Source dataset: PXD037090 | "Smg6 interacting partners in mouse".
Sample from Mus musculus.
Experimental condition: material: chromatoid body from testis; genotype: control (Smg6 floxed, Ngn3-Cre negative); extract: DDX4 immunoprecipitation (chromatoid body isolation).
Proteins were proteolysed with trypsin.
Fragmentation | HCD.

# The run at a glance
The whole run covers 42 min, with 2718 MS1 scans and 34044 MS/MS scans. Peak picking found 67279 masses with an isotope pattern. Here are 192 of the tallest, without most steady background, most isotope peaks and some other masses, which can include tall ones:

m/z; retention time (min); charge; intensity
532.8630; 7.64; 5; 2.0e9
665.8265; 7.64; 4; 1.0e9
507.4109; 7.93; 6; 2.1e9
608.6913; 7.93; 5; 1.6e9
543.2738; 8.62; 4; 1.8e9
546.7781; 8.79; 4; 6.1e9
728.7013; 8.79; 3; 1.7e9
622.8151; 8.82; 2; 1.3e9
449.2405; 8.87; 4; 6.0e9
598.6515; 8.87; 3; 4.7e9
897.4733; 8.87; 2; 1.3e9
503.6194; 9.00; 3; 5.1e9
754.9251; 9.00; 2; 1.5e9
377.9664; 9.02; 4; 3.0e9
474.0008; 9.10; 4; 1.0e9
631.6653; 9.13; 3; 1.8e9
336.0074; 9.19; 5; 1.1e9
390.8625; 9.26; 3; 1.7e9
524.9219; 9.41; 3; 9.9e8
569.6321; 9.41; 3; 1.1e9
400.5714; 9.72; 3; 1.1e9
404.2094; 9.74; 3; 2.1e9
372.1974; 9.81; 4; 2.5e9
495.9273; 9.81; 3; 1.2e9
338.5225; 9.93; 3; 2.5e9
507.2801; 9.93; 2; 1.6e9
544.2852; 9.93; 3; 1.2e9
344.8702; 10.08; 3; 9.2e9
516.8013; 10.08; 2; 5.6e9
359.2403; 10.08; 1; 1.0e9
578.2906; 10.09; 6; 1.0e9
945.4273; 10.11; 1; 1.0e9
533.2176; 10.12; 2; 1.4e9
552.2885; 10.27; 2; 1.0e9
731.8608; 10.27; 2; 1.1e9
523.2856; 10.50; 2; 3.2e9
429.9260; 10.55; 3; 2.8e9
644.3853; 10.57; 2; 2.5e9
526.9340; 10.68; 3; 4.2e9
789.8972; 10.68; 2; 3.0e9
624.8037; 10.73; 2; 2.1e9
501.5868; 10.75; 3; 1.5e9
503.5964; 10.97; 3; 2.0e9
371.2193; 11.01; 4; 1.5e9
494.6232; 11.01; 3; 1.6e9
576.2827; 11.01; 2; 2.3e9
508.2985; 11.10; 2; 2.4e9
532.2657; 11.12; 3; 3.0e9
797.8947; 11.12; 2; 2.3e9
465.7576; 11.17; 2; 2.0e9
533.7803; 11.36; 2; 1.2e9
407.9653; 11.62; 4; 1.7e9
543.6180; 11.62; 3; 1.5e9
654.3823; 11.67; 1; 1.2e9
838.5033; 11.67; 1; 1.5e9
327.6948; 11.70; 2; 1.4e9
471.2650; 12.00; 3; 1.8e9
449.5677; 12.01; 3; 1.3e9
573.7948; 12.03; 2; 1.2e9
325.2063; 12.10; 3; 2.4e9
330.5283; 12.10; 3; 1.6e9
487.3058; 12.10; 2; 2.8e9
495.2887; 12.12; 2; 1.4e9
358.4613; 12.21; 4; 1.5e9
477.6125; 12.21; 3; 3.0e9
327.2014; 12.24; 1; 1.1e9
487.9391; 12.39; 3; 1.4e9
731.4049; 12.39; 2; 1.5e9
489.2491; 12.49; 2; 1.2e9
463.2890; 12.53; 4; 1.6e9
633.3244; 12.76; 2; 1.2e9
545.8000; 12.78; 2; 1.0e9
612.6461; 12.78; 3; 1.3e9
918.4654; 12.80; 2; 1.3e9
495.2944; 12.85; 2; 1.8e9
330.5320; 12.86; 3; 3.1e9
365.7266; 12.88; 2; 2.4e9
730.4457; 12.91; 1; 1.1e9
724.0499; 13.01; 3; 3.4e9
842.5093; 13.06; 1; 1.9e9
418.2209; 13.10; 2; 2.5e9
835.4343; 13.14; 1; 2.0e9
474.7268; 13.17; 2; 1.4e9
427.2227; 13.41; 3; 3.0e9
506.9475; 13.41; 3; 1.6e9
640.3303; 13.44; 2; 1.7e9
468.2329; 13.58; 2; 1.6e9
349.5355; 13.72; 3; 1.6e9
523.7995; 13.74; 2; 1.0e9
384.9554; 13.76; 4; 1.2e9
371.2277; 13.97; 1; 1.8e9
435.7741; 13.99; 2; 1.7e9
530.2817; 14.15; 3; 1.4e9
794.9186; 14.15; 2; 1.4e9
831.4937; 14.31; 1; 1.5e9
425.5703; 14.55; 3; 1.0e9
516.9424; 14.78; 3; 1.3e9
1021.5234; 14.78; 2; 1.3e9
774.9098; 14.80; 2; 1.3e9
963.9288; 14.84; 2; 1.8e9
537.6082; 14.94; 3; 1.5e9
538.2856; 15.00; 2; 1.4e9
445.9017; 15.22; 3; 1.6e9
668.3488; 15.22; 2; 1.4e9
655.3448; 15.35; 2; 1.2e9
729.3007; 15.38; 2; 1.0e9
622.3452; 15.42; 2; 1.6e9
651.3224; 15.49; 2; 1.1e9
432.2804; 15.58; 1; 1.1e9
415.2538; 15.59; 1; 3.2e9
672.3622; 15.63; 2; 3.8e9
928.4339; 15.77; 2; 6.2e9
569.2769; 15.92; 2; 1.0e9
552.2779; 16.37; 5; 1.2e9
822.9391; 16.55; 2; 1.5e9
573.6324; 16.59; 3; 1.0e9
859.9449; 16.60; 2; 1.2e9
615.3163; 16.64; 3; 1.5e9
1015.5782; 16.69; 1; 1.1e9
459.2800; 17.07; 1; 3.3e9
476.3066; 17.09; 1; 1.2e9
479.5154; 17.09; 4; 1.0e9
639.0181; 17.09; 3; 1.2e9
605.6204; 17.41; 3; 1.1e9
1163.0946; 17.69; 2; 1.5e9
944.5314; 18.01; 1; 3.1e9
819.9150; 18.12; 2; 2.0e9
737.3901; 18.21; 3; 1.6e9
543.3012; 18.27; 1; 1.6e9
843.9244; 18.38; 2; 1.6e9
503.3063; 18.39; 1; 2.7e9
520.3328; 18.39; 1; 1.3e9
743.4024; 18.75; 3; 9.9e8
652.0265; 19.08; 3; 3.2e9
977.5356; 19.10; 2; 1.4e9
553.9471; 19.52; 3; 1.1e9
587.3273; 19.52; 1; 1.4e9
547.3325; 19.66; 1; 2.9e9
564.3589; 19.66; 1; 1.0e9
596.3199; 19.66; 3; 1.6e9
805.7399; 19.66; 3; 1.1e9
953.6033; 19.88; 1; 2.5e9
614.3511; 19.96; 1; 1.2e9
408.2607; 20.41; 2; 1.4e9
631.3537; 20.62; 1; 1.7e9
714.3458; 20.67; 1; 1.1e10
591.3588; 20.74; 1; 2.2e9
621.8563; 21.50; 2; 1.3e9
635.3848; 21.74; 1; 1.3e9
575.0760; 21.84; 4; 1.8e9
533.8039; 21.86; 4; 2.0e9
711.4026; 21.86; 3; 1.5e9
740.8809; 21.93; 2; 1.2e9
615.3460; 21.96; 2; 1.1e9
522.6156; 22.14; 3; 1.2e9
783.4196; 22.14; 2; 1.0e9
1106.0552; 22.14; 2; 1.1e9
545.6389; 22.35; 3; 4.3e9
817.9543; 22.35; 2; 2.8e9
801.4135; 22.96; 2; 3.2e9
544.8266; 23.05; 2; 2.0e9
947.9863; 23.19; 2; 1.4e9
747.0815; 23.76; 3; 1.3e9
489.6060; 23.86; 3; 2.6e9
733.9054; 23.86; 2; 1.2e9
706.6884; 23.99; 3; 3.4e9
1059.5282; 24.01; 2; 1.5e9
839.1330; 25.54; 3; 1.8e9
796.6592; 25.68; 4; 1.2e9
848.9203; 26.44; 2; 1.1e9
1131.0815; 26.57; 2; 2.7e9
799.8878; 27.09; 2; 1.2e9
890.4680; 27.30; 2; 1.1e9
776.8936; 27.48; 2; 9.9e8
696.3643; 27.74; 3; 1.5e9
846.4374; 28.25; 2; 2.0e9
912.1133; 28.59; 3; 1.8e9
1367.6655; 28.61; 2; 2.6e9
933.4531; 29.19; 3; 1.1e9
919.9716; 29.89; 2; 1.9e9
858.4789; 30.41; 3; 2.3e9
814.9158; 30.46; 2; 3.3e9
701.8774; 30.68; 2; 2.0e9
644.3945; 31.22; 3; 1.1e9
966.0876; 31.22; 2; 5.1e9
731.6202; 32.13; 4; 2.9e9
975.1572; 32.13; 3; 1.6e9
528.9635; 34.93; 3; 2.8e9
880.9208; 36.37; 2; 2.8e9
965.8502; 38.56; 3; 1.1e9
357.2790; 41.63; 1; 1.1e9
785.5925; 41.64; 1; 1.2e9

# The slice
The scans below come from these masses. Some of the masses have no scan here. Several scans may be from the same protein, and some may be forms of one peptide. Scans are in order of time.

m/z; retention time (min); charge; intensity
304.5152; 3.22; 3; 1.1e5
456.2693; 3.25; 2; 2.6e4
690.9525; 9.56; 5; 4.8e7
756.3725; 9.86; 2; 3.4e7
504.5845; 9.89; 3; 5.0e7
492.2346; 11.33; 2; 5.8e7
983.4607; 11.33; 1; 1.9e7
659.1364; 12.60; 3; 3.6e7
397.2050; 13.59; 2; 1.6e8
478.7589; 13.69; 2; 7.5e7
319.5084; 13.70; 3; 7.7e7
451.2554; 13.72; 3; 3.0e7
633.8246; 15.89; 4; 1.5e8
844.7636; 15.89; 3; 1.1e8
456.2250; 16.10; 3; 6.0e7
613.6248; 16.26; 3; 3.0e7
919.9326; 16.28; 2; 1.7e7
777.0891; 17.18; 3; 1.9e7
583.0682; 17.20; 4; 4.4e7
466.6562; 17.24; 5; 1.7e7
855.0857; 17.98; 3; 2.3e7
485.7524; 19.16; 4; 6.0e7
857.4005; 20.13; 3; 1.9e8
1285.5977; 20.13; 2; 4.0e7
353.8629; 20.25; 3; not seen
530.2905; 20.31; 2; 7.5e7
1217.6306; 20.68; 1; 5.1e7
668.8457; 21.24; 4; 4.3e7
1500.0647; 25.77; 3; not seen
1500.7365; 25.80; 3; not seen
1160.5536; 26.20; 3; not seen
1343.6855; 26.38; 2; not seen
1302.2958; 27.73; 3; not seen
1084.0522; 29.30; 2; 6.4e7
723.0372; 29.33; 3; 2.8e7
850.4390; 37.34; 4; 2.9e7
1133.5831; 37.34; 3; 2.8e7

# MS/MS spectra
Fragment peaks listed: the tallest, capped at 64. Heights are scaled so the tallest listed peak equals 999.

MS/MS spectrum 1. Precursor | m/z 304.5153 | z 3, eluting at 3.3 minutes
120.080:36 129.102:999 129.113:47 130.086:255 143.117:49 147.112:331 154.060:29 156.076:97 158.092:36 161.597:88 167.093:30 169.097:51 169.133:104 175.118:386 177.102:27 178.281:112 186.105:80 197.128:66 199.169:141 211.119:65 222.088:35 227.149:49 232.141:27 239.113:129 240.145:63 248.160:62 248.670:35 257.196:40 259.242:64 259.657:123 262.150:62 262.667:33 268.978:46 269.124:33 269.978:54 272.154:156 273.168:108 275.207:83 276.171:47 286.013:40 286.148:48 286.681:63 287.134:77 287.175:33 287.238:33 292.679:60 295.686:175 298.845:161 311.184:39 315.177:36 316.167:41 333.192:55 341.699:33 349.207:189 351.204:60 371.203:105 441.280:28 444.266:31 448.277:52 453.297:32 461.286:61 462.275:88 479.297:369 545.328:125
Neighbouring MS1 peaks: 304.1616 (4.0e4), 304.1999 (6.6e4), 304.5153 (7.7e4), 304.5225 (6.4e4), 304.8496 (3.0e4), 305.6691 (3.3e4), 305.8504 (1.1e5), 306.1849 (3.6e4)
Ions assigned: 147.112 (y1) | 248.160 (y2) | 349.207 (y3) | 448.277 (y4) | 545.328 (y5) | 273.168 (y5++) | 341.699 (y6++) | 129.102 (y1-H2O) | 130.086 (y1-NH3)
Best match: KTHPVTTK - very strong, 99%
From: L-lactate dehydrogenase (Ldhal6b, Q8BVP2)

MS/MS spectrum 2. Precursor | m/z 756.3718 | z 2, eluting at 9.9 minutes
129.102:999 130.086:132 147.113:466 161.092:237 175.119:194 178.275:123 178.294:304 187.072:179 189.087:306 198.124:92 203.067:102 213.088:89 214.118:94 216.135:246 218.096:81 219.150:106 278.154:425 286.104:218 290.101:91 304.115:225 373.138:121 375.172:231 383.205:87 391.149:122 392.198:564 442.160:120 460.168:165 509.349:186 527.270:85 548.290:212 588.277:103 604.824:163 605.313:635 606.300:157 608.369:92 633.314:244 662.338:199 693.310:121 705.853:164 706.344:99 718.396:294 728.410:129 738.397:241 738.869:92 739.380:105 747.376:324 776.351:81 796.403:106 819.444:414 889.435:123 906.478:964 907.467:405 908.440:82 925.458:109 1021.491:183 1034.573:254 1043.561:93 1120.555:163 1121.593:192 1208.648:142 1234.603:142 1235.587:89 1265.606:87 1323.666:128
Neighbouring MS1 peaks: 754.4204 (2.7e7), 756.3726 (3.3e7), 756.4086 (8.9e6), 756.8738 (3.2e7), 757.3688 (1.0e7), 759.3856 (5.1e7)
Ions assigned: 147.113 (y1) | 278.154 (y2) | 392.198 (y3) | 548.290 (y5) | 605.313 (y6) | 718.396 (y7) | 819.444 (y8) | 906.478 (y9) | 1034.573 (y10) | 1121.593 (y11) | 1208.648 (y12) | 604.824 (y12++) | 1323.666 (y13) | 662.338 (y13++) | 705.853 (y14++) | 189.087 (b2) | 304.115 (b3) | 391.149 (b4) | 693.310 (b7) | 1021.491 (b11) | 1120.555 (b12) | 1234.603 (b13) | 129.102 (y1-H2O) | 130.086 (y1-NH3) | 375.172 (y3-NH3) | 286.104 (b3-H2O) | 373.138 (b4-H2O) | 460.168 (b5-H2O) | 776.351 (b8-H2O) | 889.435 (b9-H2O) | 161.092 (a2) | 747.376 (precursor-H2O++) | 198.124 (int. SK-H2O) | 203.067 (int. SD) | 214.118 (int. VN) | 216.135 (int. SK) | 290.101 (int. SDS)
Best match: TSDSSKSTLGGVNMK - very strong, 99%
From: Testicular spindle-associated protein SHCBP1L (Shcbp1l, Q3TTP0)

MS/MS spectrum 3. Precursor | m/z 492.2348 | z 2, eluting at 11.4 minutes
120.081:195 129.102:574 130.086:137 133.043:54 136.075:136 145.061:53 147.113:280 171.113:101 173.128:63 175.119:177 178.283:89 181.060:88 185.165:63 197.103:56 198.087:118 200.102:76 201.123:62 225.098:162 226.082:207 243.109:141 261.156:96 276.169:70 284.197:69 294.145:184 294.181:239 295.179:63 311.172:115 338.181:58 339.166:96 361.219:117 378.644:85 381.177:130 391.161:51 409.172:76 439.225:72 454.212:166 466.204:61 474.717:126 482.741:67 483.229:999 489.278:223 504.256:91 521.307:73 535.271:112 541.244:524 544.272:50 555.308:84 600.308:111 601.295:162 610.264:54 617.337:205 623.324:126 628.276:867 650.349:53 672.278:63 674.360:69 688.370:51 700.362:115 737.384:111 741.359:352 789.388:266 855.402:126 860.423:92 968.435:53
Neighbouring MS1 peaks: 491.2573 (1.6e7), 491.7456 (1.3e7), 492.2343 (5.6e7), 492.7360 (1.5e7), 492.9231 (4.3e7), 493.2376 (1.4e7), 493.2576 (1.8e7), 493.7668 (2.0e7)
Ions assigned: 147.113 (y1) | 294.181 (y2) | 454.212 (y3) | 541.244 (y4) | 628.276 (y5) | 741.359 (y6) | 855.402 (y7) | 243.109 (b2) | 129.102 (y1-H2O) | 130.086 (y1-NH3) | 276.169 (y2-H2O) | 610.264 (y5-H2O) | 225.098 (b2-H2O) | 226.082 (b2-NH3) | 338.181 (b3-H2O) | 339.166 (b3-NH3) | 672.278 (b6-H2O) | 483.229 (precursor-H2O++) | 173.128 (int. LS-CO) | 201.123 (int. LS) | 120.081 (imm F) | 133.043 (imm C(cam))
Best match: QNLSSC(cam)FK - very strong, 99%
From: Testicular spindle-associated protein SHCBP1L (Shcbp1l, Q3TTP0)

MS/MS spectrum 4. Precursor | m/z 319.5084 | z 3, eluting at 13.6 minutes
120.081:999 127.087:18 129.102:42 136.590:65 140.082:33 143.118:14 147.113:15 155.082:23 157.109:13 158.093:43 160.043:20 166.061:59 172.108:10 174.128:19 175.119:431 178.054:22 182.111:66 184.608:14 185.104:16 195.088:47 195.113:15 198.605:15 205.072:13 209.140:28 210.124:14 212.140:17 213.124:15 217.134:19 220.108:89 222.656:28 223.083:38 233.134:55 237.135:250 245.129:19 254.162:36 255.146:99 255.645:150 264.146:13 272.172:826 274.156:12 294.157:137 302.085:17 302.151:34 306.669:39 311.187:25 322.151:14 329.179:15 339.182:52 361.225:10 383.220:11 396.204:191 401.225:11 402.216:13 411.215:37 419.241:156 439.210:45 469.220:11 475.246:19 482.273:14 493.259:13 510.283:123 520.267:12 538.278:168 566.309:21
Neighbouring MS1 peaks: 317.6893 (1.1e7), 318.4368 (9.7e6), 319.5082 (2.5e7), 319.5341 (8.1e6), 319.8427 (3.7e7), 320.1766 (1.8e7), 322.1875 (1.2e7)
Ions assigned: 175.119 (y1) | 272.172 (y2) | 136.590 (y2++) | 419.241 (y3) | 210.124 (y3++) | 566.309 (y4) | 237.135 (b2) | 294.157 (b3) | 538.278 (b5) | 157.109 (y1-H2O) | 158.093 (y1-NH3) | 254.162 (y2-H2O) | 255.146 (y2-NH3) | 402.216 (y3-NH3) | 520.267 (b5-H2O) | 209.140 (a2) | 510.283 (a5) | 127.087 (int. GP-CO) | 155.082 (int. GP) | 195.088 (int. HG) | 217.134 (int. PF-CO) | 245.129 (int. PF) | 302.151 (int. GPF) | 439.210 (int. HGPF) | 120.081 (imm F)
Best match: VHGPFFPR - very strong, 99%
From: Testicular spindle-associated protein SHCBP1L (Shcbp1l, Q3TTP0)

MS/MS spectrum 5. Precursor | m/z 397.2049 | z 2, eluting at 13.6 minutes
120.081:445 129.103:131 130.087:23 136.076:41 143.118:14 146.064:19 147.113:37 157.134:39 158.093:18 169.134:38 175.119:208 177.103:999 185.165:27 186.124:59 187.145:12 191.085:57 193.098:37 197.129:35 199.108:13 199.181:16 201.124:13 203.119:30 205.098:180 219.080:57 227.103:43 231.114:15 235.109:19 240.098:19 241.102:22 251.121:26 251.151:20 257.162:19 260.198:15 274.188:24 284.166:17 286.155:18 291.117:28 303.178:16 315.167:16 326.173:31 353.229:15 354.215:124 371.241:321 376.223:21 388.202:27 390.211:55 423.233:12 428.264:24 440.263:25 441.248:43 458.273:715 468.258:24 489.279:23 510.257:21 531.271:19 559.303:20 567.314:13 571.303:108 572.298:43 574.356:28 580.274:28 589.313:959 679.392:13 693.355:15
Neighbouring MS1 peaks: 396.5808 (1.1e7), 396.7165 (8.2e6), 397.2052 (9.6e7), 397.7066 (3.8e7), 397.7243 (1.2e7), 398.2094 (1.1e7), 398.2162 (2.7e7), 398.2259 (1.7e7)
Ions assigned: 175.119 (y1) | 274.188 (y2) | 371.241 (y3) | 458.273 (y4) | 589.313 (y5) | 205.098 (b2) | 158.093 (y1-NH3) | 257.162 (y2-NH3) | 353.229 (y3-H2O) | 354.215 (y3-NH3) | 440.263 (y4-H2O) | 441.248 (y4-NH3) | 571.303 (y5-H2O) | 286.155 (y5-H2O++) | 177.103 (a2) | 388.202 (precursor-H2O++) | 169.134 (int. PV-CO) | 191.085 (int. MS-CO) | 197.129 (int. PV) | 219.080 (int. MS) | 120.081 (imm F)
Best match: GFMSPVR - very strong, 99%
From: Testicular spindle-associated protein SHCBP1L (Shcbp1l, Q3TTP0)

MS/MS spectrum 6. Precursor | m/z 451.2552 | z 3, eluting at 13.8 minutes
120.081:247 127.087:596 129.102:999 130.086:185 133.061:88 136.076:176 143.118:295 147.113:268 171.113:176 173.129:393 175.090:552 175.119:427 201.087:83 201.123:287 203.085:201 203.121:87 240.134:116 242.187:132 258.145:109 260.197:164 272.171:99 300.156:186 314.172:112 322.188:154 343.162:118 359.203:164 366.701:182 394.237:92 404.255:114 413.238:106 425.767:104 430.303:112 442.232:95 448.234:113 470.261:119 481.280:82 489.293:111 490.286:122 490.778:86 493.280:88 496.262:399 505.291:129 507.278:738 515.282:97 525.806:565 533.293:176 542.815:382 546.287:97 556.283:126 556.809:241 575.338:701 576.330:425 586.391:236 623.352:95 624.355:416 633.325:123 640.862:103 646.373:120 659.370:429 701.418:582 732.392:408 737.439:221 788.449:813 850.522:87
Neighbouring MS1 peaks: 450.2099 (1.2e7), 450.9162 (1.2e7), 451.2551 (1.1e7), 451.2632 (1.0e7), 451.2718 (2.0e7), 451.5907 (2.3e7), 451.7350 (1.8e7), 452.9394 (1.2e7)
Ions assigned: 175.119 (y1) | 272.171 (y2) | 359.203 (y3) | 496.262 (y4) | 624.355 (y5) | 737.439 (y6) | 850.522 (y7) | 425.767 (y7++) | 490.286 (y8++) | 525.806 (y9++) | 575.338 (y10++) | 640.862 (y11++) | 203.085 (b2) | 481.280 (y8-H2O++) | 175.090 (a2) | 300.156 (int. VAE) | 314.172 (int. AEI) | 413.238 (int. VAEI)
Best match: AMVAEIIKHSPR - very strong, 99%
From: L-lactate dehydrogenase (Ldhal6b, Q8BVP2)

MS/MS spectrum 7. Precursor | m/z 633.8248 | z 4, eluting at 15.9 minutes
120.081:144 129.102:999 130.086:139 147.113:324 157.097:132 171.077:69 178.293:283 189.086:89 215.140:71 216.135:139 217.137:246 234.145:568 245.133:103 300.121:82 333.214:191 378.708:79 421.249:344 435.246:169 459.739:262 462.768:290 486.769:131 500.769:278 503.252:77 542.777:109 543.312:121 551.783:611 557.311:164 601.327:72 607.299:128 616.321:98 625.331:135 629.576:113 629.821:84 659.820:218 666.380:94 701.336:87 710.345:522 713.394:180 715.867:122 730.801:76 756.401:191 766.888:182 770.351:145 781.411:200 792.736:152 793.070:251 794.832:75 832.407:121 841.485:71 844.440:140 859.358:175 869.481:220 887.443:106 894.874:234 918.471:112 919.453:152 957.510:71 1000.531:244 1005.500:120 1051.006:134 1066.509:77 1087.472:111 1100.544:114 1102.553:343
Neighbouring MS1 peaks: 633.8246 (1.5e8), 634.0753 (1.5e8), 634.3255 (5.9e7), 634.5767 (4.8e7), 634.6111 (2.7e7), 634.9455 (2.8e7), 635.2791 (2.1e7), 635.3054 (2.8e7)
Ions assigned: 147.113 (y1) | 234.145 (y2) | 333.214 (y3) | 666.380 (y6) | 781.411 (y7) | 918.471 (y8) | 459.739 (y8++) | 1005.500 (y9) | 503.252 (y9++) | 1102.553 (y10) | 551.783 (y10++) | 659.820 (y12++) | 710.345 (y13++) | 766.888 (y14++) | 832.407 (y15++) | 792.736 (y21+++) | 157.097 (b2) | 756.401 (b7) | 378.708 (b7++) | 869.481 (b8) | 435.246 (b8++) | 1000.531 (b9) | 500.769 (b9++) | 557.311 (b10++) | 715.867 (b13++) | 1051.006 (b19++) | 1100.544 (b20++) | 130.086 (y1-NH3) | 216.135 (y2-H2O) | 542.777 (y10-H2O++) | 607.299 (y11-H2O++) | 701.336 (y13-H2O++) | 129.102 (a2) | 841.485 (a8) | 629.576 (precursor-NH3++++) | 171.077 (int. TS-H2O) | 189.086 (int. TS) | 215.140 (int. IT) | 217.137 (int. IM-CO) | 245.133 (int. IM) | 120.081 (imm F) | 629.821 (precursor-NH3++++ iso1) | 793.070 (y21+++ iso1)
Best match: GVGKREEIMITSEPSHDSFVVSK - very strong, 99%
From: Testicular spindle-associated protein SHCBP1L (Shcbp1l, Q3TTP0)

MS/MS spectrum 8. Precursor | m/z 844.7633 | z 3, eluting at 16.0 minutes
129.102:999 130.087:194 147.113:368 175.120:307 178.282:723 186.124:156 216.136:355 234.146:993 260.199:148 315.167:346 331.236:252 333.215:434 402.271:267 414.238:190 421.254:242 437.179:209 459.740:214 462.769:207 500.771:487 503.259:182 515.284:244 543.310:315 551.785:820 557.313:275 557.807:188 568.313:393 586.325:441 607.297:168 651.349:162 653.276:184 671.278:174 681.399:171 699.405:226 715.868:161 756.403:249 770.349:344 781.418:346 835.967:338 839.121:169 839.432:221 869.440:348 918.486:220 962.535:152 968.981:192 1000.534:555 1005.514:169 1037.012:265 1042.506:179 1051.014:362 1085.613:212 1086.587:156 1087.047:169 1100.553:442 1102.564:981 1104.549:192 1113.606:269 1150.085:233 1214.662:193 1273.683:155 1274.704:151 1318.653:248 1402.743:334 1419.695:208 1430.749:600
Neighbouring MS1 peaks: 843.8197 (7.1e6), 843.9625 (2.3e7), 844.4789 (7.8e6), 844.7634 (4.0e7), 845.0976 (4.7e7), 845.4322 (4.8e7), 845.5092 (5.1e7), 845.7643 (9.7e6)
Same neutral mass as scan 7, in a different charge state and at about the same time. The peaks in common include that scan's y3, y7, y8, y8++, y9, y9++, y10 and y10++.
Ions assigned: 147.113 (y1) | 234.146 (y2) | 333.215 (y3) | 781.418 (y7) | 918.486 (y8) | 459.740 (y8++) | 1005.514 (y9) | 503.259 (y9++) | 1102.564 (y10) | 551.785 (y10++) | 1318.653 (y12) | 1419.695 (y13) | 756.403 (b7) | 1000.534 (b9) | 500.771 (b9++) | 1113.606 (b10) | 557.313 (b10++) | 1214.662 (b11) | 651.349 (b12++) | 1430.749 (b13) | 715.868 (b13++) | 1051.014 (b19++) | 1100.553 (b20++) | 1150.085 (b21++) | 130.087 (y1-NH3) | 216.136 (y2-H2O) | 607.297 (y11-H2O++) | 1087.047 (y19-H2O++) | 968.981 (b18-NH3++) | 1042.506 (b19-NH3++) | 129.102 (a2) | 186.124 (a3) | 1402.743 (a13) | 437.179 (int. PSHD)
Best match: GVGKREEIMITSEPSHDSFVVSK - very strong, 99%
From: Testicular spindle-associated protein SHCBP1L (Shcbp1l, Q3TTP0)

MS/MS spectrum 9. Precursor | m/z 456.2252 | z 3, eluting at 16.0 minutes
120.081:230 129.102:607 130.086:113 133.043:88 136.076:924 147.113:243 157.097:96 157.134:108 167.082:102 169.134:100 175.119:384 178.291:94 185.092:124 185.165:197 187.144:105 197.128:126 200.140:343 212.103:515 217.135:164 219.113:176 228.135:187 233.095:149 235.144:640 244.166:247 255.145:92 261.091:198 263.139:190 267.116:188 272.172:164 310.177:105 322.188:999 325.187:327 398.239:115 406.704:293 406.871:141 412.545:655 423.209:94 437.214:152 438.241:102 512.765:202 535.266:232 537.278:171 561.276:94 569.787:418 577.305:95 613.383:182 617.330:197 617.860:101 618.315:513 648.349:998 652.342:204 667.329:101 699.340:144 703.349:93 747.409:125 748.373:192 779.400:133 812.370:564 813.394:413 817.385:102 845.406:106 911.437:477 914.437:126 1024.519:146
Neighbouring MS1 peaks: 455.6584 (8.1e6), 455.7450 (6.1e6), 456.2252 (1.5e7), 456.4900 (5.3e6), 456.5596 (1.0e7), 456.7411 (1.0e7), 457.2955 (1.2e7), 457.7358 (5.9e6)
Ions assigned: 175.119 (y1) | 322.188 (y2) | 437.214 (y3) | 219.113 (y3++) | 652.342 (y5) | 812.370 (y6) | 911.437 (y7) | 1024.519 (y8) | 512.765 (y8++) | 569.787 (y9++) | 618.315 (y10++) | 412.545 (y10+++) | 561.276 (y9-NH3++) | 325.187 (int. PNI) | 120.081 (imm F) | 133.043 (imm C(cam))
Best match: MPNIVC(cam)SKDFR - very strong, 99%
From: L-lactate dehydrogenase (Ldhal6b, Q8BVP2)

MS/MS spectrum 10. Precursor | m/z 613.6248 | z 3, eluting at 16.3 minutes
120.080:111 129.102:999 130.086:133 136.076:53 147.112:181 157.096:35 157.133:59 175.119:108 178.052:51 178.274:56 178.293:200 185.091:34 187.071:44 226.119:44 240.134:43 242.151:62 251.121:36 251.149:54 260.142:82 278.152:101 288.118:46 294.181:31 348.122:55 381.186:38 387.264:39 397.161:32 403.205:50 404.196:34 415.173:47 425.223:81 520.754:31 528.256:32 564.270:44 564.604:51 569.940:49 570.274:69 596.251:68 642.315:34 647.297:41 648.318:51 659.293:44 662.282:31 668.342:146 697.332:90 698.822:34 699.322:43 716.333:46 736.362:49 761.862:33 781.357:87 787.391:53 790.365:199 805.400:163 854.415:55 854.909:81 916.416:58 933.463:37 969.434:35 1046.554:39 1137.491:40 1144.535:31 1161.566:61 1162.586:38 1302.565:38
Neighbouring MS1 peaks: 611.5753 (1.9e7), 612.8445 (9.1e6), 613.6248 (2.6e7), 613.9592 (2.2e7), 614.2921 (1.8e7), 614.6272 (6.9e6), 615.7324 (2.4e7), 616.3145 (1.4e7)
Ions assigned: 147.112 (y1) | 278.152 (y2) | 425.223 (y3) | 668.342 (y6) | 805.400 (y7) | 403.205 (y7++) | 933.463 (y8) | 1046.554 (y9) | 1161.566 (y10) | 697.332 (y12++) | 761.862 (y13++) | 790.365 (y14++) | 854.415 (y15++) | 569.940 (y15+++) | 260.142 (b2) | 397.161 (b7++) | 781.357 (b14++) | 129.102 (y1-H2O) | 130.086 (y1-NH3) | 787.391 (y7-H2O) | 1144.535 (y10-NH3) | 698.822 (b13-H2O++) | 699.322 (b13-NH3++) | 288.118 (int. GET) | 348.122 (int. TMD) | 381.186 (int. HGSV) | 120.080 (imm F) | 570.274 (y15+++ iso1) | 854.909 (y15++ iso1)
Best match: MKGETMDLQHGSVFMK - very strong, 99%
From: L-lactate dehydrogenase (Ldhal6b, Q8BVP2)

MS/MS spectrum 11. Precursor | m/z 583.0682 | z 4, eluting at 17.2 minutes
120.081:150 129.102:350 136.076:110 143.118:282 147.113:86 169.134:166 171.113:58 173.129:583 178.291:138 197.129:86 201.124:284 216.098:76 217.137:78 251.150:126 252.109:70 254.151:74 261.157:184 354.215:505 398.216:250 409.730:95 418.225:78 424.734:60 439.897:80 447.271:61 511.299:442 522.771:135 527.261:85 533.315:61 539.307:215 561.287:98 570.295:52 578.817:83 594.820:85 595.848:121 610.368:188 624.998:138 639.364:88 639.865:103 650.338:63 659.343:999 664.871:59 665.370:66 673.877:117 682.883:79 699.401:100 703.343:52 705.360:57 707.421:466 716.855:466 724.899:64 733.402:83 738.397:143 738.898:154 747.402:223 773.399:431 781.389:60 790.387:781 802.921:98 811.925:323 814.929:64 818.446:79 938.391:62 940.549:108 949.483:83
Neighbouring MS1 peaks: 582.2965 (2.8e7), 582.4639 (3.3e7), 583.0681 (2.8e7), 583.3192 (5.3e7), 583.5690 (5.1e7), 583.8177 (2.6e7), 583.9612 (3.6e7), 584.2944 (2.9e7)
Ions assigned: 147.113 (y1) | 261.157 (y2) | 398.216 (y3) | 511.299 (y4) | 610.368 (y5) | 707.421 (y6) | 354.215 (y6++) | 570.295 (y10++) | 418.225 (y11+++) | 624.998 (y16+++) | 699.401 (b7) | 940.549 (b9) | 539.307 (b10++) | 595.848 (b11++) | 639.364 (b12++) | 682.883 (b13++) | 747.402 (b14++) | 811.925 (b15++) | 129.102 (y1-H2O) | 818.446 (y7-H2O) | 409.730 (y7-H2O++) | 561.287 (y10-H2O++) | 254.151 (b3-H2O) | 673.877 (b13-H2O++) | 738.397 (b14-H2O++) | 802.921 (b15-H2O++) | 578.817 (precursor-NH3++++) | 169.134 (int. PV-CO) | 173.129 (int. TV-CO) | 197.129 (int. PV) | 201.124 (int. TV) | 251.150 (int. HI) | 252.109 (int. HN) | 447.271 (int. PVLH) | 639.865 (b12++ iso1) | 738.898 (b14-H2O++ iso1)
Best match: ATVKGELIQHISSEEPVLHNK - very strong, 99%
From: L-lactate dehydrogenase (Ldhal6b, Q8BVP2)

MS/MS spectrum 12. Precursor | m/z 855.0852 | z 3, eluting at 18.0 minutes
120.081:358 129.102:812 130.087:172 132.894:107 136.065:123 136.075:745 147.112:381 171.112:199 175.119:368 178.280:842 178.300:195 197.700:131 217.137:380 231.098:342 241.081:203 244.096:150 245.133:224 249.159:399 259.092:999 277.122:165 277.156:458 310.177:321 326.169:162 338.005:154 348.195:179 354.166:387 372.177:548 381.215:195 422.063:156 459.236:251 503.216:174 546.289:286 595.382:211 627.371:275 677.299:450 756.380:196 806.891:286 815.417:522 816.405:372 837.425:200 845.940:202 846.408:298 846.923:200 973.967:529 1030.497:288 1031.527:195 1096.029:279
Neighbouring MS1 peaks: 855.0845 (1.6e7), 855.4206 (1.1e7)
Ions assigned: 147.112 (y1) | 546.289 (y5) | 381.215 (y7++) | 815.417 (y15++) | 973.967 (y18++) | 1096.029 (y20++) | 259.092 (b2) | 372.177 (b3) | 503.216 (b4) | 129.102 (y1-H2O) | 130.087 (y1-NH3) | 806.891 (y15-NH3++) | 241.081 (b2-H2O) | 354.166 (b3-H2O) | 231.098 (a2) | 120.081 (imm F)
Best match: EEIMITSEPSHDSFVVSKADNVK selected as M+1 - strong, 90%
From: Testicular spindle-associated protein SHCBP1L (Shcbp1l, Q3TTP0)

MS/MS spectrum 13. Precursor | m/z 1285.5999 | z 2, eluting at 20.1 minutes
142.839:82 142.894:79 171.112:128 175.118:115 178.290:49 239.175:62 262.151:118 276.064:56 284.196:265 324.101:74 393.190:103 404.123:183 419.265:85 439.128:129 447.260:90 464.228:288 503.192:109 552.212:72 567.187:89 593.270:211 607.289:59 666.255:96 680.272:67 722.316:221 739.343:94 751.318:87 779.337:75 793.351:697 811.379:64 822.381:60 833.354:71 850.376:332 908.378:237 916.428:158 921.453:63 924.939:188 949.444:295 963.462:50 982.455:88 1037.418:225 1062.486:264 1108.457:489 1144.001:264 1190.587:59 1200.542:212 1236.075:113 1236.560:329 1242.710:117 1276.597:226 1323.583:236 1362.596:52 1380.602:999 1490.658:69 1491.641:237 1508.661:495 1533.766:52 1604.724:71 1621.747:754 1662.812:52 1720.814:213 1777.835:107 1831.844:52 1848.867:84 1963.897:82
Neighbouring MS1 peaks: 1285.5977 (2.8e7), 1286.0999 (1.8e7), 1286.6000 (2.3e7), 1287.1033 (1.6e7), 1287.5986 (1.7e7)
Ions assigned: 175.118 (y1) | 262.151 (y2) | 393.190 (y3) | 464.228 (y4) | 593.270 (y5) | 793.351 (y7) | 908.378 (y8) | 1037.418 (y9) | 1108.457 (y10) | 1236.560 (y11) | 1323.583 (y12) | 1380.602 (y13) | 1508.661 (y14) | 1621.747 (y15) | 811.379 (y15++) | 1720.814 (y16) | 1963.897 (y18) | 982.455 (y18++) | 1144.001 (y20++) | 1200.542 (y21++) | 171.112 (b2) | 284.196 (b3) | 447.260 (b4) | 607.289 (b5) | 722.316 (b6) | 850.376 (b7) | 949.444 (b8) | 1190.587 (b10) | 1533.766 (b14) | 1662.812 (b15) | 1777.835 (b16) | 1848.867 (b17) | 924.939 (b17++) | 1362.596 (y13-H2O) | 1490.658 (y14-H2O) | 1491.641 (y14-NH3) | 1604.724 (y15-NH3) | 833.354 (b7-NH3) | 1831.844 (b17-NH3) | 916.428 (b17-NH3++) | 419.265 (a4) | 822.381 (a7) | 921.453 (a8) | 1276.597 (precursor-H2O++) | 276.064 (int. C(cam)D) | 324.101 (int. YC(cam)) | 404.123 (int. C(cam)DQ) | 439.128 (int. YC(cam)D) | 503.192 (int. C(cam)DQV) | 552.212 (int. LYC(cam)D) | 567.187 (int. YC(cam)DQ)
Best match: VALYC(cam)DQVLQGSKAEDAEEAMSR - very strong, 99%
From: Testicular spindle-associated protein SHCBP1L (Shcbp1l, Q3TTP0)

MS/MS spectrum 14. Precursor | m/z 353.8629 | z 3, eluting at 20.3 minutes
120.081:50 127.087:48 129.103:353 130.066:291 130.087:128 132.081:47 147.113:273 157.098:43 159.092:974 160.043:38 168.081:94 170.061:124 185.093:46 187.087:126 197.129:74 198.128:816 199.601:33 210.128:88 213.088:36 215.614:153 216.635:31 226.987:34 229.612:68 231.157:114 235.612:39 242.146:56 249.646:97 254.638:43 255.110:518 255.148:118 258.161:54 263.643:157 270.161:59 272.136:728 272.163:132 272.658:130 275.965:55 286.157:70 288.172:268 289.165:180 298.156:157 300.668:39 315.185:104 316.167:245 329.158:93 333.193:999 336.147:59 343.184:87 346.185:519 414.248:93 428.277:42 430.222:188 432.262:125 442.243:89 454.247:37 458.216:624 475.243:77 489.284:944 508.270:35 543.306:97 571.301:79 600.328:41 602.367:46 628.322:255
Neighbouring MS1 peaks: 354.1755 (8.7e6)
Ions assigned: 147.113 (y1) | 333.193 (y2) | 432.262 (y3) | 216.635 (y3++) | 489.284 (y4) | 602.367 (y5) | 272.136 (b2) | 458.216 (b3) | 229.612 (b3++) | 571.301 (b4) | 286.157 (b4++) | 628.322 (b5) | 129.103 (y1-H2O) | 130.087 (y1-NH3) | 315.185 (y2-H2O) | 316.167 (y2-NH3) | 255.110 (b2-NH3) | 430.222 (a3) | 543.306 (a4) | 600.328 (a5) | 157.098 (int. GV) | 159.092 (imm W)
Best match: DRWLGVWK - very strong, 99%
From: Testicular spindle-associated protein SHCBP1L (Shcbp1l, Q3TTP0)

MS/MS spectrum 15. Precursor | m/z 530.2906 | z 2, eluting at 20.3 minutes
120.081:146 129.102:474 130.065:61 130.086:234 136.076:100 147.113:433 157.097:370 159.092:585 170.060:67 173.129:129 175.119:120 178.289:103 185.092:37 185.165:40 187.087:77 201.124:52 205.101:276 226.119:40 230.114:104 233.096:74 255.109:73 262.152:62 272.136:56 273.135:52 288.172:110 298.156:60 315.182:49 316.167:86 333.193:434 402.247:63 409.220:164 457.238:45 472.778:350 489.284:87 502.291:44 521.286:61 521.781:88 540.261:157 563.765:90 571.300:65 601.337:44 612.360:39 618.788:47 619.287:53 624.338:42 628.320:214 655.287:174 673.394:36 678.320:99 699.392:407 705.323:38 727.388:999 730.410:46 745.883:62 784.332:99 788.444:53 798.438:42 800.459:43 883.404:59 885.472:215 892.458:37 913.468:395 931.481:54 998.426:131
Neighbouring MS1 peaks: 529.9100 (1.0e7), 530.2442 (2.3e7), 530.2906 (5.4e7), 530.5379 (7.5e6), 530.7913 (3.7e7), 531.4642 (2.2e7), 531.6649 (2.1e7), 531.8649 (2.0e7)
The same neutral mass as scan 14, at another charge and at about the same time. The peaks in common include that scan's b2, b4, b5, y1, y2 and y4.
Ions assigned: 147.113 (y1) | 333.193 (y2) | 489.284 (y4) | 788.444 (y6) | 472.778 (y7++) | 272.136 (b2) | 571.300 (b4) | 628.320 (b5) | 727.388 (b6) | 913.468 (b7) | 457.238 (b7++) | 129.102 (y1-H2O) | 130.086 (y1-NH3) | 315.182 (y2-H2O) | 316.167 (y2-NH3) | 255.109 (b2-NH3) | 699.392 (a6) | 885.472 (a7) | 521.286 (precursor-H2O++) | 521.781 (precursor-NH3++) | 157.097 (int. GV) | 159.092 (imm W)
Best match: DRWLGVWK - very strong, 99%
From: Testicular spindle-associated protein SHCBP1L (Shcbp1l, Q3TTP0)

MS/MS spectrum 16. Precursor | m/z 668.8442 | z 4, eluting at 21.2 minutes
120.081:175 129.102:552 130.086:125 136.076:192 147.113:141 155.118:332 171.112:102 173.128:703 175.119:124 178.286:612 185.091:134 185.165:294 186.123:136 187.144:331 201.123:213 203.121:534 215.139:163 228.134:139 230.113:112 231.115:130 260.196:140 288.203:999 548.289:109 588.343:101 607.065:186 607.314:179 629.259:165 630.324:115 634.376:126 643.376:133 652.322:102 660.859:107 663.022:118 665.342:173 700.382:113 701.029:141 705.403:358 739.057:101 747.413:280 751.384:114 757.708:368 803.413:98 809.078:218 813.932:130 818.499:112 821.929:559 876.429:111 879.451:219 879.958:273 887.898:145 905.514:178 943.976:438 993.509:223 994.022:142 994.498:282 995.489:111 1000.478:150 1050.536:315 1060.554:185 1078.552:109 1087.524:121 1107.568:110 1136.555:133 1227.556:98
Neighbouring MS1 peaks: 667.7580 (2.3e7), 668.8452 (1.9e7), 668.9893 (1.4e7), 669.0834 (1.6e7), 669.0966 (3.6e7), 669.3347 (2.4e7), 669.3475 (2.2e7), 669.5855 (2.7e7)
Ions assigned: 175.119 (y1) | 288.203 (y2) | 588.343 (y5) | 813.932 (y14++) | 879.451 (y15++) | 943.976 (y16++) | 993.509 (y17++) | 1050.536 (y18++) | 231.115 (b2) | 203.121 (a2) | 879.958 (y15++ iso1)
Best match: VMQTLNVEMNNNRIEANLKGDIR - strong, 90%
From: Testicular spindle-associated protein SHCBP1L (Shcbp1l, Q3TTP0)

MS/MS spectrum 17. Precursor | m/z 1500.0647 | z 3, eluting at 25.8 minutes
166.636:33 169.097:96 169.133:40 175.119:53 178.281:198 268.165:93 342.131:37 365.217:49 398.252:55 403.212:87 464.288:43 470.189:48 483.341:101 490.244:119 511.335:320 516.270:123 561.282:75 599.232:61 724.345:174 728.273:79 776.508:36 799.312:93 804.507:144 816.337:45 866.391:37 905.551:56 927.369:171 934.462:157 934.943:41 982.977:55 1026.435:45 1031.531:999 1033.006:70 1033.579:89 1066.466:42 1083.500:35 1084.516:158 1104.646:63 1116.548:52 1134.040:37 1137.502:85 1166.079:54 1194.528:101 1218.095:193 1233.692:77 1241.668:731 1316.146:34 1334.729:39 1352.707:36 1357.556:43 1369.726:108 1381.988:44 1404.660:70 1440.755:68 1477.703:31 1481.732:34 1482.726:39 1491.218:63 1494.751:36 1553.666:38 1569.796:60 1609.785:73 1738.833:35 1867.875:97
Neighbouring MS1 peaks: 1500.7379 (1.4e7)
Ions assigned: 175.119 (y1) | 403.212 (y3) | 490.244 (y4) | 561.282 (y5) | 724.345 (y6) | 1031.531 (y9) | 516.270 (y9++) | 1241.668 (y11) | 1369.726 (y12) | 1440.755 (y13) | 1569.796 (y14) | 1084.516 (y19++) | 1134.040 (y20++) | 1218.095 (y22++) | 1316.146 (y24++) | 398.252 (b3) | 511.335 (b4) | 804.507 (b7) | 905.551 (b8) | 1104.646 (b10) | 1233.692 (b11) | 1334.729 (b12) | 1494.751 (b13) | 1609.785 (b14) | 1738.833 (b15) | 1867.875 (b16) | 934.462 (b16++) | 982.977 (b17++) | 1116.548 (b20++) | 1166.079 (b21++) | 1352.707 (y12-NH3) | 483.341 (a4) | 776.508 (a7) | 169.097 (int. PA) | 268.165 (int. VPA) | 342.131 (int. PED) | 365.217 (int. PVPA) | 464.288 (int. PVPAV) | 470.189 (int. PEDQ) | 599.232 (int. PEDQE) | 728.273 (int. PEDQEE)
Best match: RLQLPPVTQAETC(cam)DEEPVPAVPEDQEEAQPLPPIYASPMR - very strong, 99%
From: Testicular spindle-associated protein SHCBP1L (Shcbp1l, Q3TTP0)

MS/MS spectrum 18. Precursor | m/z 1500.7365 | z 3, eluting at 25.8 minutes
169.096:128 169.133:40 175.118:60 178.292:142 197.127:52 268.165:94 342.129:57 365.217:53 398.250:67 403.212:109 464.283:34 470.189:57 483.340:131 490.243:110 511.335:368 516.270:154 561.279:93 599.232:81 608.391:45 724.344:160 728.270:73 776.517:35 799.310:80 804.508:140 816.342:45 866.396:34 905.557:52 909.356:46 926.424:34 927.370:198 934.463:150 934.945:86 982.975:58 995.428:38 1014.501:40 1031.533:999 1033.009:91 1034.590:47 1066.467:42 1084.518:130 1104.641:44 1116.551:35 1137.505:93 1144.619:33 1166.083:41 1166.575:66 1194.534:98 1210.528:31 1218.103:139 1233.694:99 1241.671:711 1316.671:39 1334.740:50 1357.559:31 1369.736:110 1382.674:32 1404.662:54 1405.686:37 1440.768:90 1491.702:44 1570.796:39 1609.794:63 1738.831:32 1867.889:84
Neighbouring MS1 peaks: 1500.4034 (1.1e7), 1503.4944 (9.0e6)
Ions assigned: 175.118 (y1) | 403.212 (y3) | 490.243 (y4) | 561.279 (y5) | 724.344 (y6) | 1031.533 (y9) | 516.270 (y9++) | 1144.619 (y10) | 1241.671 (y11) | 1369.736 (y12) | 1440.768 (y13) | 1084.518 (y19++) | 1218.103 (y22++) | 398.250 (b3) | 511.335 (b4) | 608.391 (b5) | 804.508 (b7) | 905.557 (b8) | 1104.641 (b10) | 1233.694 (b11) | 1334.740 (b12) | 1609.794 (b14) | 1738.831 (b15) | 1867.889 (b16) | 982.975 (b17++) | 1116.551 (b20++) | 1166.083 (b21++) | 1014.501 (y9-NH3) | 483.340 (a4) | 776.517 (a7) | 169.096 (int. PA) | 169.133 (int. PV-CO) | 197.127 (int. PV) | 268.165 (int. VPA) | 342.129 (int. PED) | 365.217 (int. PVPA) | 464.283 (int. PVPAV) | 470.189 (int. PEDQ) | 599.232 (int. PEDQE) | 728.270 (int. PEDQEE) | 1166.575 (b21++ iso1)
Best match: RLQLPPVTQAETC(cam)DEEPVPAVPEDQEEAQPLPPIYASPMR selected as M+2 - very strong, 99%
From: Testicular spindle-associated protein SHCBP1L (Shcbp1l, Q3TTP0)

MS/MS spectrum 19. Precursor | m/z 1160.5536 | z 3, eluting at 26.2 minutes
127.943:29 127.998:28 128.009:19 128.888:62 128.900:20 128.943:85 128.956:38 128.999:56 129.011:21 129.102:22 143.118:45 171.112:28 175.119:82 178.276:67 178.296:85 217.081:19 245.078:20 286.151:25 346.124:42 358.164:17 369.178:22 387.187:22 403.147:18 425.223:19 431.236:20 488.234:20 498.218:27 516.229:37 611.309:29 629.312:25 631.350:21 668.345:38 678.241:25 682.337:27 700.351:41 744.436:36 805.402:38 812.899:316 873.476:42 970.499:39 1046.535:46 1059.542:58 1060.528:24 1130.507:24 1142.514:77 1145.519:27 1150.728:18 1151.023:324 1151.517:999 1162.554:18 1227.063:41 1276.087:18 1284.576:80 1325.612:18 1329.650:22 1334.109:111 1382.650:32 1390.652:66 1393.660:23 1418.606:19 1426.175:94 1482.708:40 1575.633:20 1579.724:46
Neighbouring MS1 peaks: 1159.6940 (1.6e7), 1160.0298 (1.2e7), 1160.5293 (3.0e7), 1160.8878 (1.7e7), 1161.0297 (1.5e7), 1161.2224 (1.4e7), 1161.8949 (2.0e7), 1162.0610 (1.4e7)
Relative to scan 10, this peptide measures about 1640.79 Da heavier. Recurring here: that scan's y3, y6, y7 and y9.
Ions assigned: 425.223 (y3) | 668.345 (y6) | 805.402 (y7) | 1046.535 (y9) | 1393.660 (y12) | 1579.724 (y14) | 1227.063 (y21++) | 1284.576 (y22++) | 1334.109 (y23++) | 1390.652 (y24++) | 1426.175 (y25++) | 1482.708 (y26++) | 171.112 (b2) | 387.187 (b4) | 516.229 (b5) | 629.312 (b6) | 700.351 (b7) | 129.102 (y1-H2O) | 1325.612 (y23-NH3++) | 369.178 (b4-H2O) | 498.218 (b5-H2O) | 611.309 (b6-H2O) | 682.337 (b7-H2O) | 143.118 (a2) | 488.234 (a5) | 217.081 (int. TD) | 245.078 (int. DE) | 346.124 (int. TDE)
Best match: GLTDELALVDNNEEKMKGETMDLQHGSVFMK - strong, 90%
From: L-lactate dehydrogenase (Ldhal6b, Q8BVP2)

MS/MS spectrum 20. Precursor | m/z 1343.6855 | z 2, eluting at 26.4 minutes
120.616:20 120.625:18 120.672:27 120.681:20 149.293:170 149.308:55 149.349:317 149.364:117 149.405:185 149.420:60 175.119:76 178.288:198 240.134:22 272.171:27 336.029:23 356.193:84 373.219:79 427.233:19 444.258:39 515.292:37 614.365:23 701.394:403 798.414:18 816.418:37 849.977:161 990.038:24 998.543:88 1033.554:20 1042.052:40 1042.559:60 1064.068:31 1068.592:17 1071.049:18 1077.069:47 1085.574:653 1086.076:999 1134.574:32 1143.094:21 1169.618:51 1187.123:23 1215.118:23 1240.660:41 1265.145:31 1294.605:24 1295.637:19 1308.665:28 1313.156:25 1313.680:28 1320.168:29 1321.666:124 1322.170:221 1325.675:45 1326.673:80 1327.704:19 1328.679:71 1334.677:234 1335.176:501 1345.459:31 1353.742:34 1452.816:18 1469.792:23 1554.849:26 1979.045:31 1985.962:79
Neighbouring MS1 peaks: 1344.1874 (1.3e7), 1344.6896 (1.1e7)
Ions assigned: 175.119 (y1) | 373.219 (y3) | 444.258 (y4) | 515.292 (y5) | 614.365 (y6) | 701.394 (y7) | 816.418 (y8) | 849.977 (y16++) | 998.543 (y19++) | 1042.052 (y20++) | 1085.574 (y21++) | 1143.094 (y22++) | 1215.118 (y24++) | 1985.962 (b20) | 356.193 (y3-NH3) | 427.233 (y4-NH3) | 798.414 (y8-H2O) | 1068.592 (y10-NH3) | 1169.618 (y11-NH3) | 1240.660 (y12-NH3) | 1353.742 (y13-NH3) | 1452.816 (y14-NH3) | 1979.045 (y19-NH3) | 990.038 (y19-NH3++) | 1033.554 (y20-NH3++) | 1077.069 (y21-NH3++) | 1134.574 (y22-NH3++) | 240.134 (b3-H2O) | 1334.677 (precursor-H2O++) | 1335.176 (precursor-NH3++) | 1042.559 (y20++ iso1) | 1086.076 (y21++ iso1)
Best match: ASVGSDSSPAEQTVLATLRDSVAAPTR - very strong, 99%
From: Testicular spindle-associated protein SHCBP1L (Shcbp1l, Q3TTP0)

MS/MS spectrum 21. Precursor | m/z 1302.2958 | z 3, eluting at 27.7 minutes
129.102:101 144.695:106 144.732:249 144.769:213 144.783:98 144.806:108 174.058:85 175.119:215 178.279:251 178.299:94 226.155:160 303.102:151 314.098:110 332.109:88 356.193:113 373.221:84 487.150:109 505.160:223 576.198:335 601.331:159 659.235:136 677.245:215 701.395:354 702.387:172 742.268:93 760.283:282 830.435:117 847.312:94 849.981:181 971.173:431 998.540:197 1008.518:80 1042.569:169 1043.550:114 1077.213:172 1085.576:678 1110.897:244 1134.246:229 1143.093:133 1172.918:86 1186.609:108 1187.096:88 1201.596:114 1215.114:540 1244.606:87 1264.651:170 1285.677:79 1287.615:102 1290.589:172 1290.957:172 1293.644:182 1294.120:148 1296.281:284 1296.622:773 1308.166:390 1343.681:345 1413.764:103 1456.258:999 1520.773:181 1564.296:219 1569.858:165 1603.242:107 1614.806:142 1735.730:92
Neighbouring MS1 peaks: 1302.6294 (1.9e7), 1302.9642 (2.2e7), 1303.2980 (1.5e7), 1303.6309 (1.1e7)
Compared with scan 20, this peptide measures about 1218.51 Da heavier. The peaks in common include scan 20's y1, y3, y7, y16++, y19++, y21++, y22++ and y24++.
Ions assigned: 175.119 (y1) | 373.221 (y3) | 701.395 (y7) | 849.981 (y16++) | 998.540 (y19++) | 1085.576 (y21++) | 1143.093 (y22++) | 1186.609 (y23++) | 1215.114 (y24++) | 1264.651 (y25++) | 1308.166 (y26++) | 1343.681 (y27++) | 1456.258 (y29++) | 1520.773 (y30++) | 1564.296 (y31++) | 1614.806 (y32++) | 1201.596 (y36+++) | 1244.606 (y37+++) | 174.058 (b1) | 303.102 (b2) | 505.160 (b4) | 576.198 (b5) | 677.245 (b6) | 1735.730 (b17) | 356.193 (y3-NH3) | 487.150 (b4-H2O) | 659.235 (b6-H2O) | 760.283 (b7-H2O) | 847.312 (b8-H2O) | 1296.281 (precursor-H2O+++) | 1296.622 (precursor-NH3+++) | 226.155 (int. PK) | 314.098 (int. ESD-H2O) | 332.109 (int. ESD)
Best match: (ac)-MESDATTSEPKASVGSDSSPAEQTVLATLRDSVAAPTR - very strong, 99%
From: Testicular spindle-associated protein SHCBP1L (Shcbp1l, Q3TTP0)

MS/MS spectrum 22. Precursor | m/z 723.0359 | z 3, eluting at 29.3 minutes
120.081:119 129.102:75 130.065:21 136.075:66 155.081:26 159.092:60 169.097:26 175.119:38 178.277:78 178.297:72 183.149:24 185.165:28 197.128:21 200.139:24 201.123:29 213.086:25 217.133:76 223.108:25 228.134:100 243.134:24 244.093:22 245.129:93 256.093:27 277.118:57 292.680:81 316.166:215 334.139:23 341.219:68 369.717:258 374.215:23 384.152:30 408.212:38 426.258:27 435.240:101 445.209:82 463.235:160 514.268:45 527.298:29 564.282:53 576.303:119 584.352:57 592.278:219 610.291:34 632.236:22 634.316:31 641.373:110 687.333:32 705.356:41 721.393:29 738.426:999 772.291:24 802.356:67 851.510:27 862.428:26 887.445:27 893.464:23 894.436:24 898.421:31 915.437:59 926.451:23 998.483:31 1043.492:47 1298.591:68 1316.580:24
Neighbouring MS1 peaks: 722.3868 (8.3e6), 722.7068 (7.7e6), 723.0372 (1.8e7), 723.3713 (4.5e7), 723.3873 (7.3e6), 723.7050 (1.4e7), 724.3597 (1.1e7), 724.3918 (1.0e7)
Ions assigned: 175.119 (y1) | 374.215 (y3) | 584.352 (y5) | 292.680 (y5++) | 641.373 (y6) | 738.426 (y7) | 369.717 (y7++) | 851.510 (y8) | 426.258 (y8++) | 228.134 (b2) | 341.219 (b3) | 527.298 (b4) | 687.333 (b5) | 802.356 (b6) | 915.437 (b7) | 1043.492 (b8) | 721.393 (y7-NH3) | 898.421 (b7-NH3) | 1298.591 (b11-H2O) | 200.139 (a2) | 887.445 (a7) | 155.081 (int. PG) | 244.093 (int. QD) | 159.092 (imm W)
Best match: INLWC(cam)DIQDGTIPGPIAQR - very strong, 99%
From: Testicular spindle-associated protein SHCBP1L (Shcbp1l, Q3TTP0)

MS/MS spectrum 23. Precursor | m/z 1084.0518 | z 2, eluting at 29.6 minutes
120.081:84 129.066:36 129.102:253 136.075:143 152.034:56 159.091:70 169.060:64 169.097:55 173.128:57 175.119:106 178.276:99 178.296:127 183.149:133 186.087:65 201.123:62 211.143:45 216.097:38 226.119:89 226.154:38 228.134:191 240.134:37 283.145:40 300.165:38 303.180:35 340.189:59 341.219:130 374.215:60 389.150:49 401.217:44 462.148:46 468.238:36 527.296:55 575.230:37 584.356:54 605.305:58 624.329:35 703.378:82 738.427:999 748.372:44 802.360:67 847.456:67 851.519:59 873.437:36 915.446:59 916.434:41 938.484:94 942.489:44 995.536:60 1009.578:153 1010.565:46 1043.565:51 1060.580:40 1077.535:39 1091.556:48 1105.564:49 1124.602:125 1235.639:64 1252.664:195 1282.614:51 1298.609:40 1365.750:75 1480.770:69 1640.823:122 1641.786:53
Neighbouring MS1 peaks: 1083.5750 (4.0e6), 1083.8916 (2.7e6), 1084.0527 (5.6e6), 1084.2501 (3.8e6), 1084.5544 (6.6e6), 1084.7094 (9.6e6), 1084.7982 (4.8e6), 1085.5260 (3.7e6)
The same neutral mass as scan 22, in a different charge state and at about the same time. Shared peaks include that scan's b4, b6, b7, y1, y3, y5, y7 and y8.
Ions assigned: 175.119 (y1) | 303.180 (y2) | 374.215 (y3) | 584.356 (y5) | 738.427 (y7) | 851.519 (y8) | 1009.578 (y10) | 1124.602 (y11) | 1252.664 (y12) | 1365.750 (y13) | 1480.770 (y14) | 1640.823 (y15) | 228.134 (b2) | 341.219 (b3) | 527.296 (b4) | 802.360 (b6) | 915.446 (b7) | 1235.639 (y12-NH3) | 1298.609 (b11-H2O) | 183.149 (int. IP-CO) | 211.143 (int. IP) | 389.150 (int. C(cam)DI) | 462.148 (int. WC(cam)D) | 575.230 (int. LWC(cam)D) | 159.091 (imm W)
Best match: INLWC(cam)DIQDGTIPGPIAQR - very strong, 99%
From: Testicular spindle-associated protein SHCBP1L (Shcbp1l, Q3TTP0)

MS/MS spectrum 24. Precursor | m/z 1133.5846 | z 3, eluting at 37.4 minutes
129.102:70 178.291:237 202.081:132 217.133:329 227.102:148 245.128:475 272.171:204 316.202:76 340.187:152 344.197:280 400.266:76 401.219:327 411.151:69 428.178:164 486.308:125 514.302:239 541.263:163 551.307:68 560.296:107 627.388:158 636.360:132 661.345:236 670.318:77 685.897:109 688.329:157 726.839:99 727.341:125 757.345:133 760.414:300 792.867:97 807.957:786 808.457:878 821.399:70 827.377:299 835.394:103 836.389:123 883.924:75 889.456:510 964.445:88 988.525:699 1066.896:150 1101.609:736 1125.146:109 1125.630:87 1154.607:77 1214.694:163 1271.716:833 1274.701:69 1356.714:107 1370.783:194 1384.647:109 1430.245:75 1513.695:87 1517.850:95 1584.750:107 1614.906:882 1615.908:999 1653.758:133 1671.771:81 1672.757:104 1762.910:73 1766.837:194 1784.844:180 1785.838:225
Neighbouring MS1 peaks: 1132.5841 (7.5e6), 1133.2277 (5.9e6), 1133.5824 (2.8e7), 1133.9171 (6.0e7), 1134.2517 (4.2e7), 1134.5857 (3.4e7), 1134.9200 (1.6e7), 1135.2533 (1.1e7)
Ions assigned: 272.171 (y2) | 400.266 (y3) | 560.296 (y4) | 661.345 (y5) | 760.414 (y6) | 889.456 (y7) | 988.525 (y8) | 1101.609 (y9) | 551.307 (y9++) | 1214.694 (y10) | 1271.716 (y11) | 636.360 (y11++) | 1370.783 (y12) | 685.897 (y12++) | 1517.850 (y13) | 1614.906 (y14) | 807.957 (y14++) | 202.081 (b2) | 428.178 (b4) | 541.263 (b5) | 688.329 (b6) | 835.394 (b7) | 964.445 (b8) | 1384.647 (b11) | 1513.695 (b12) | 757.345 (b12++) | 792.867 (b13++) | 1671.771 (b14) | 836.389 (b14++) | 1784.844 (b15) | 411.151 (b4-NH3) | 670.318 (b6-H2O) | 1653.758 (b14-H2O) | 827.377 (b14-H2O++) | 1766.837 (b15-H2O) | 883.924 (b15-H2O++) | 217.133 (int. PF-CO) | 227.102 (int. PE) | 245.128 (int. PF) | 340.187 (int. PEL) | 344.197 (int. PFV) | 401.219 (int. PFVG) | 514.302 (int. PFVGI) | 627.388 (int. PFVGIL) | 808.457 (y14++ iso1) | 1615.908 (y14 iso1) | 1785.838 (b15 iso1)
Best match: SNPELFFEKYEEASIPFVGILVEVTC(cam)KPR - very strong, 99%
From: Testicular spindle-associated protein SHCBP1L (Shcbp1l, Q3TTP0)

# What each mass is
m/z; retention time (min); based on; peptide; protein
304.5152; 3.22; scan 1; KTHPVTTK; Ldhal6b
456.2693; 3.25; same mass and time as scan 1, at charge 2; KTHPVTTK; Ldhal6b
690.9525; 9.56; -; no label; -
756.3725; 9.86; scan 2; TSDSSKSTLGGVNMK; Shcbp1l
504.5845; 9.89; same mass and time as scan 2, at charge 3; TSDSSKSTLGGVNMK; Shcbp1l
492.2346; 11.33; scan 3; QNLSSC(cam)FK; Shcbp1l
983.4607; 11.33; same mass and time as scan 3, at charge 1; QNLSSC(cam)FK; Shcbp1l
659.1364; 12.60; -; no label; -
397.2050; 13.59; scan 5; GFMSPVR; Shcbp1l
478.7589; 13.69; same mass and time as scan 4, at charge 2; VHGPFFPR; Shcbp1l
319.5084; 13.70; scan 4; VHGPFFPR; Shcbp1l
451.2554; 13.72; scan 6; AMVAEIIKHSPR; Ldhal6b
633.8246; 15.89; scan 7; GVGKREEIMITSEPSHDSFVVSK; Shcbp1l
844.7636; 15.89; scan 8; GVGKREEIMITSEPSHDSFVVSK; Shcbp1l
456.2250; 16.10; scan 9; MPNIVC(cam)SKDFR; Ldhal6b
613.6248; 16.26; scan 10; MKGETMDLQHGSVFMK; Ldhal6b
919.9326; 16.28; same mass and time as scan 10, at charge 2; MKGETMDLQHGSVFMK; Ldhal6b
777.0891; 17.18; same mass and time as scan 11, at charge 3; ATVKGELIQHISSEEPVLHNK; Ldhal6b
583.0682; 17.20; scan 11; ATVKGELIQHISSEEPVLHNK; Ldhal6b
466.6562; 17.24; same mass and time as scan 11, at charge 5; ATVKGELIQHISSEEPVLHNK; Ldhal6b
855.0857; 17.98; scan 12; EEIMITSEPSHDSFVVSKADNVK selected as M+1; Shcbp1l
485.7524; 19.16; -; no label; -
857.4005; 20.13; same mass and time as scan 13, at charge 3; VALYC(cam)DQVLQGSKAEDAEEAMSR; Shcbp1l
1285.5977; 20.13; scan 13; VALYC(cam)DQVLQGSKAEDAEEAMSR; Shcbp1l
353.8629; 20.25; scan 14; DRWLGVWK; Shcbp1l
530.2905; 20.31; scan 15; DRWLGVWK; Shcbp1l
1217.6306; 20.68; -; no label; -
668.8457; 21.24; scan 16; VMQTLNVEMNNNRIEANLKGDIR; Shcbp1l
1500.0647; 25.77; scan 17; RLQLPPVTQAETC(cam)DEEPVPAVPEDQEEAQPLPPIYASPMR; Shcbp1l
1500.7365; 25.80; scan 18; RLQLPPVTQAETC(cam)DEEPVPAVPEDQEEAQPLPPIYASPMR selected as M+2; Shcbp1l
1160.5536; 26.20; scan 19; GLTDELALVDNNEEKMKGETMDLQHGSVFMK; Ldhal6b
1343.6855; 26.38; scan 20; ASVGSDSSPAEQTVLATLRDSVAAPTR; Shcbp1l
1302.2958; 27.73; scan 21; (ac)-MESDATTSEPKASVGSDSSPAEQTVLATLRDSVAAPTR; Shcbp1l
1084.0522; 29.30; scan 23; INLWC(cam)DIQDGTIPGPIAQR; Shcbp1l
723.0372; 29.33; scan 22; INLWC(cam)DIQDGTIPGPIAQR; Shcbp1l
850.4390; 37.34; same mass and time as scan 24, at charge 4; SNPELFFEKYEEASIPFVGILVEVTC(cam)KPR; Shcbp1l
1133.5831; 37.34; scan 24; SNPELFFEKYEEASIPFVGILVEVTC(cam)KPR; Shcbp1l

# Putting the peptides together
- Scans 1, 6, 9, 10, 11 and 19: 6 peptides of L-lactate dehydrogenase (Ldhal6b, Q8BVP2). These scans cover residues 52-72, 93-134, 169-180 and 319-326 of its 382 residues.
- Scans 2, 3, 4, 5, 7, 8, 12, 13, 14, 15, 16, 17, 18, 20, 21, 22, 23 and 24: 14 peptides of Testicular spindle-associated protein SHCBP1L (Shcbp1l, Q3TTP0). These scans cover residues 1-45, 62-101, 109-131, 141-185, 270-288, 346-353, 432-459, 542-556 and 613-635 of its 639 residues.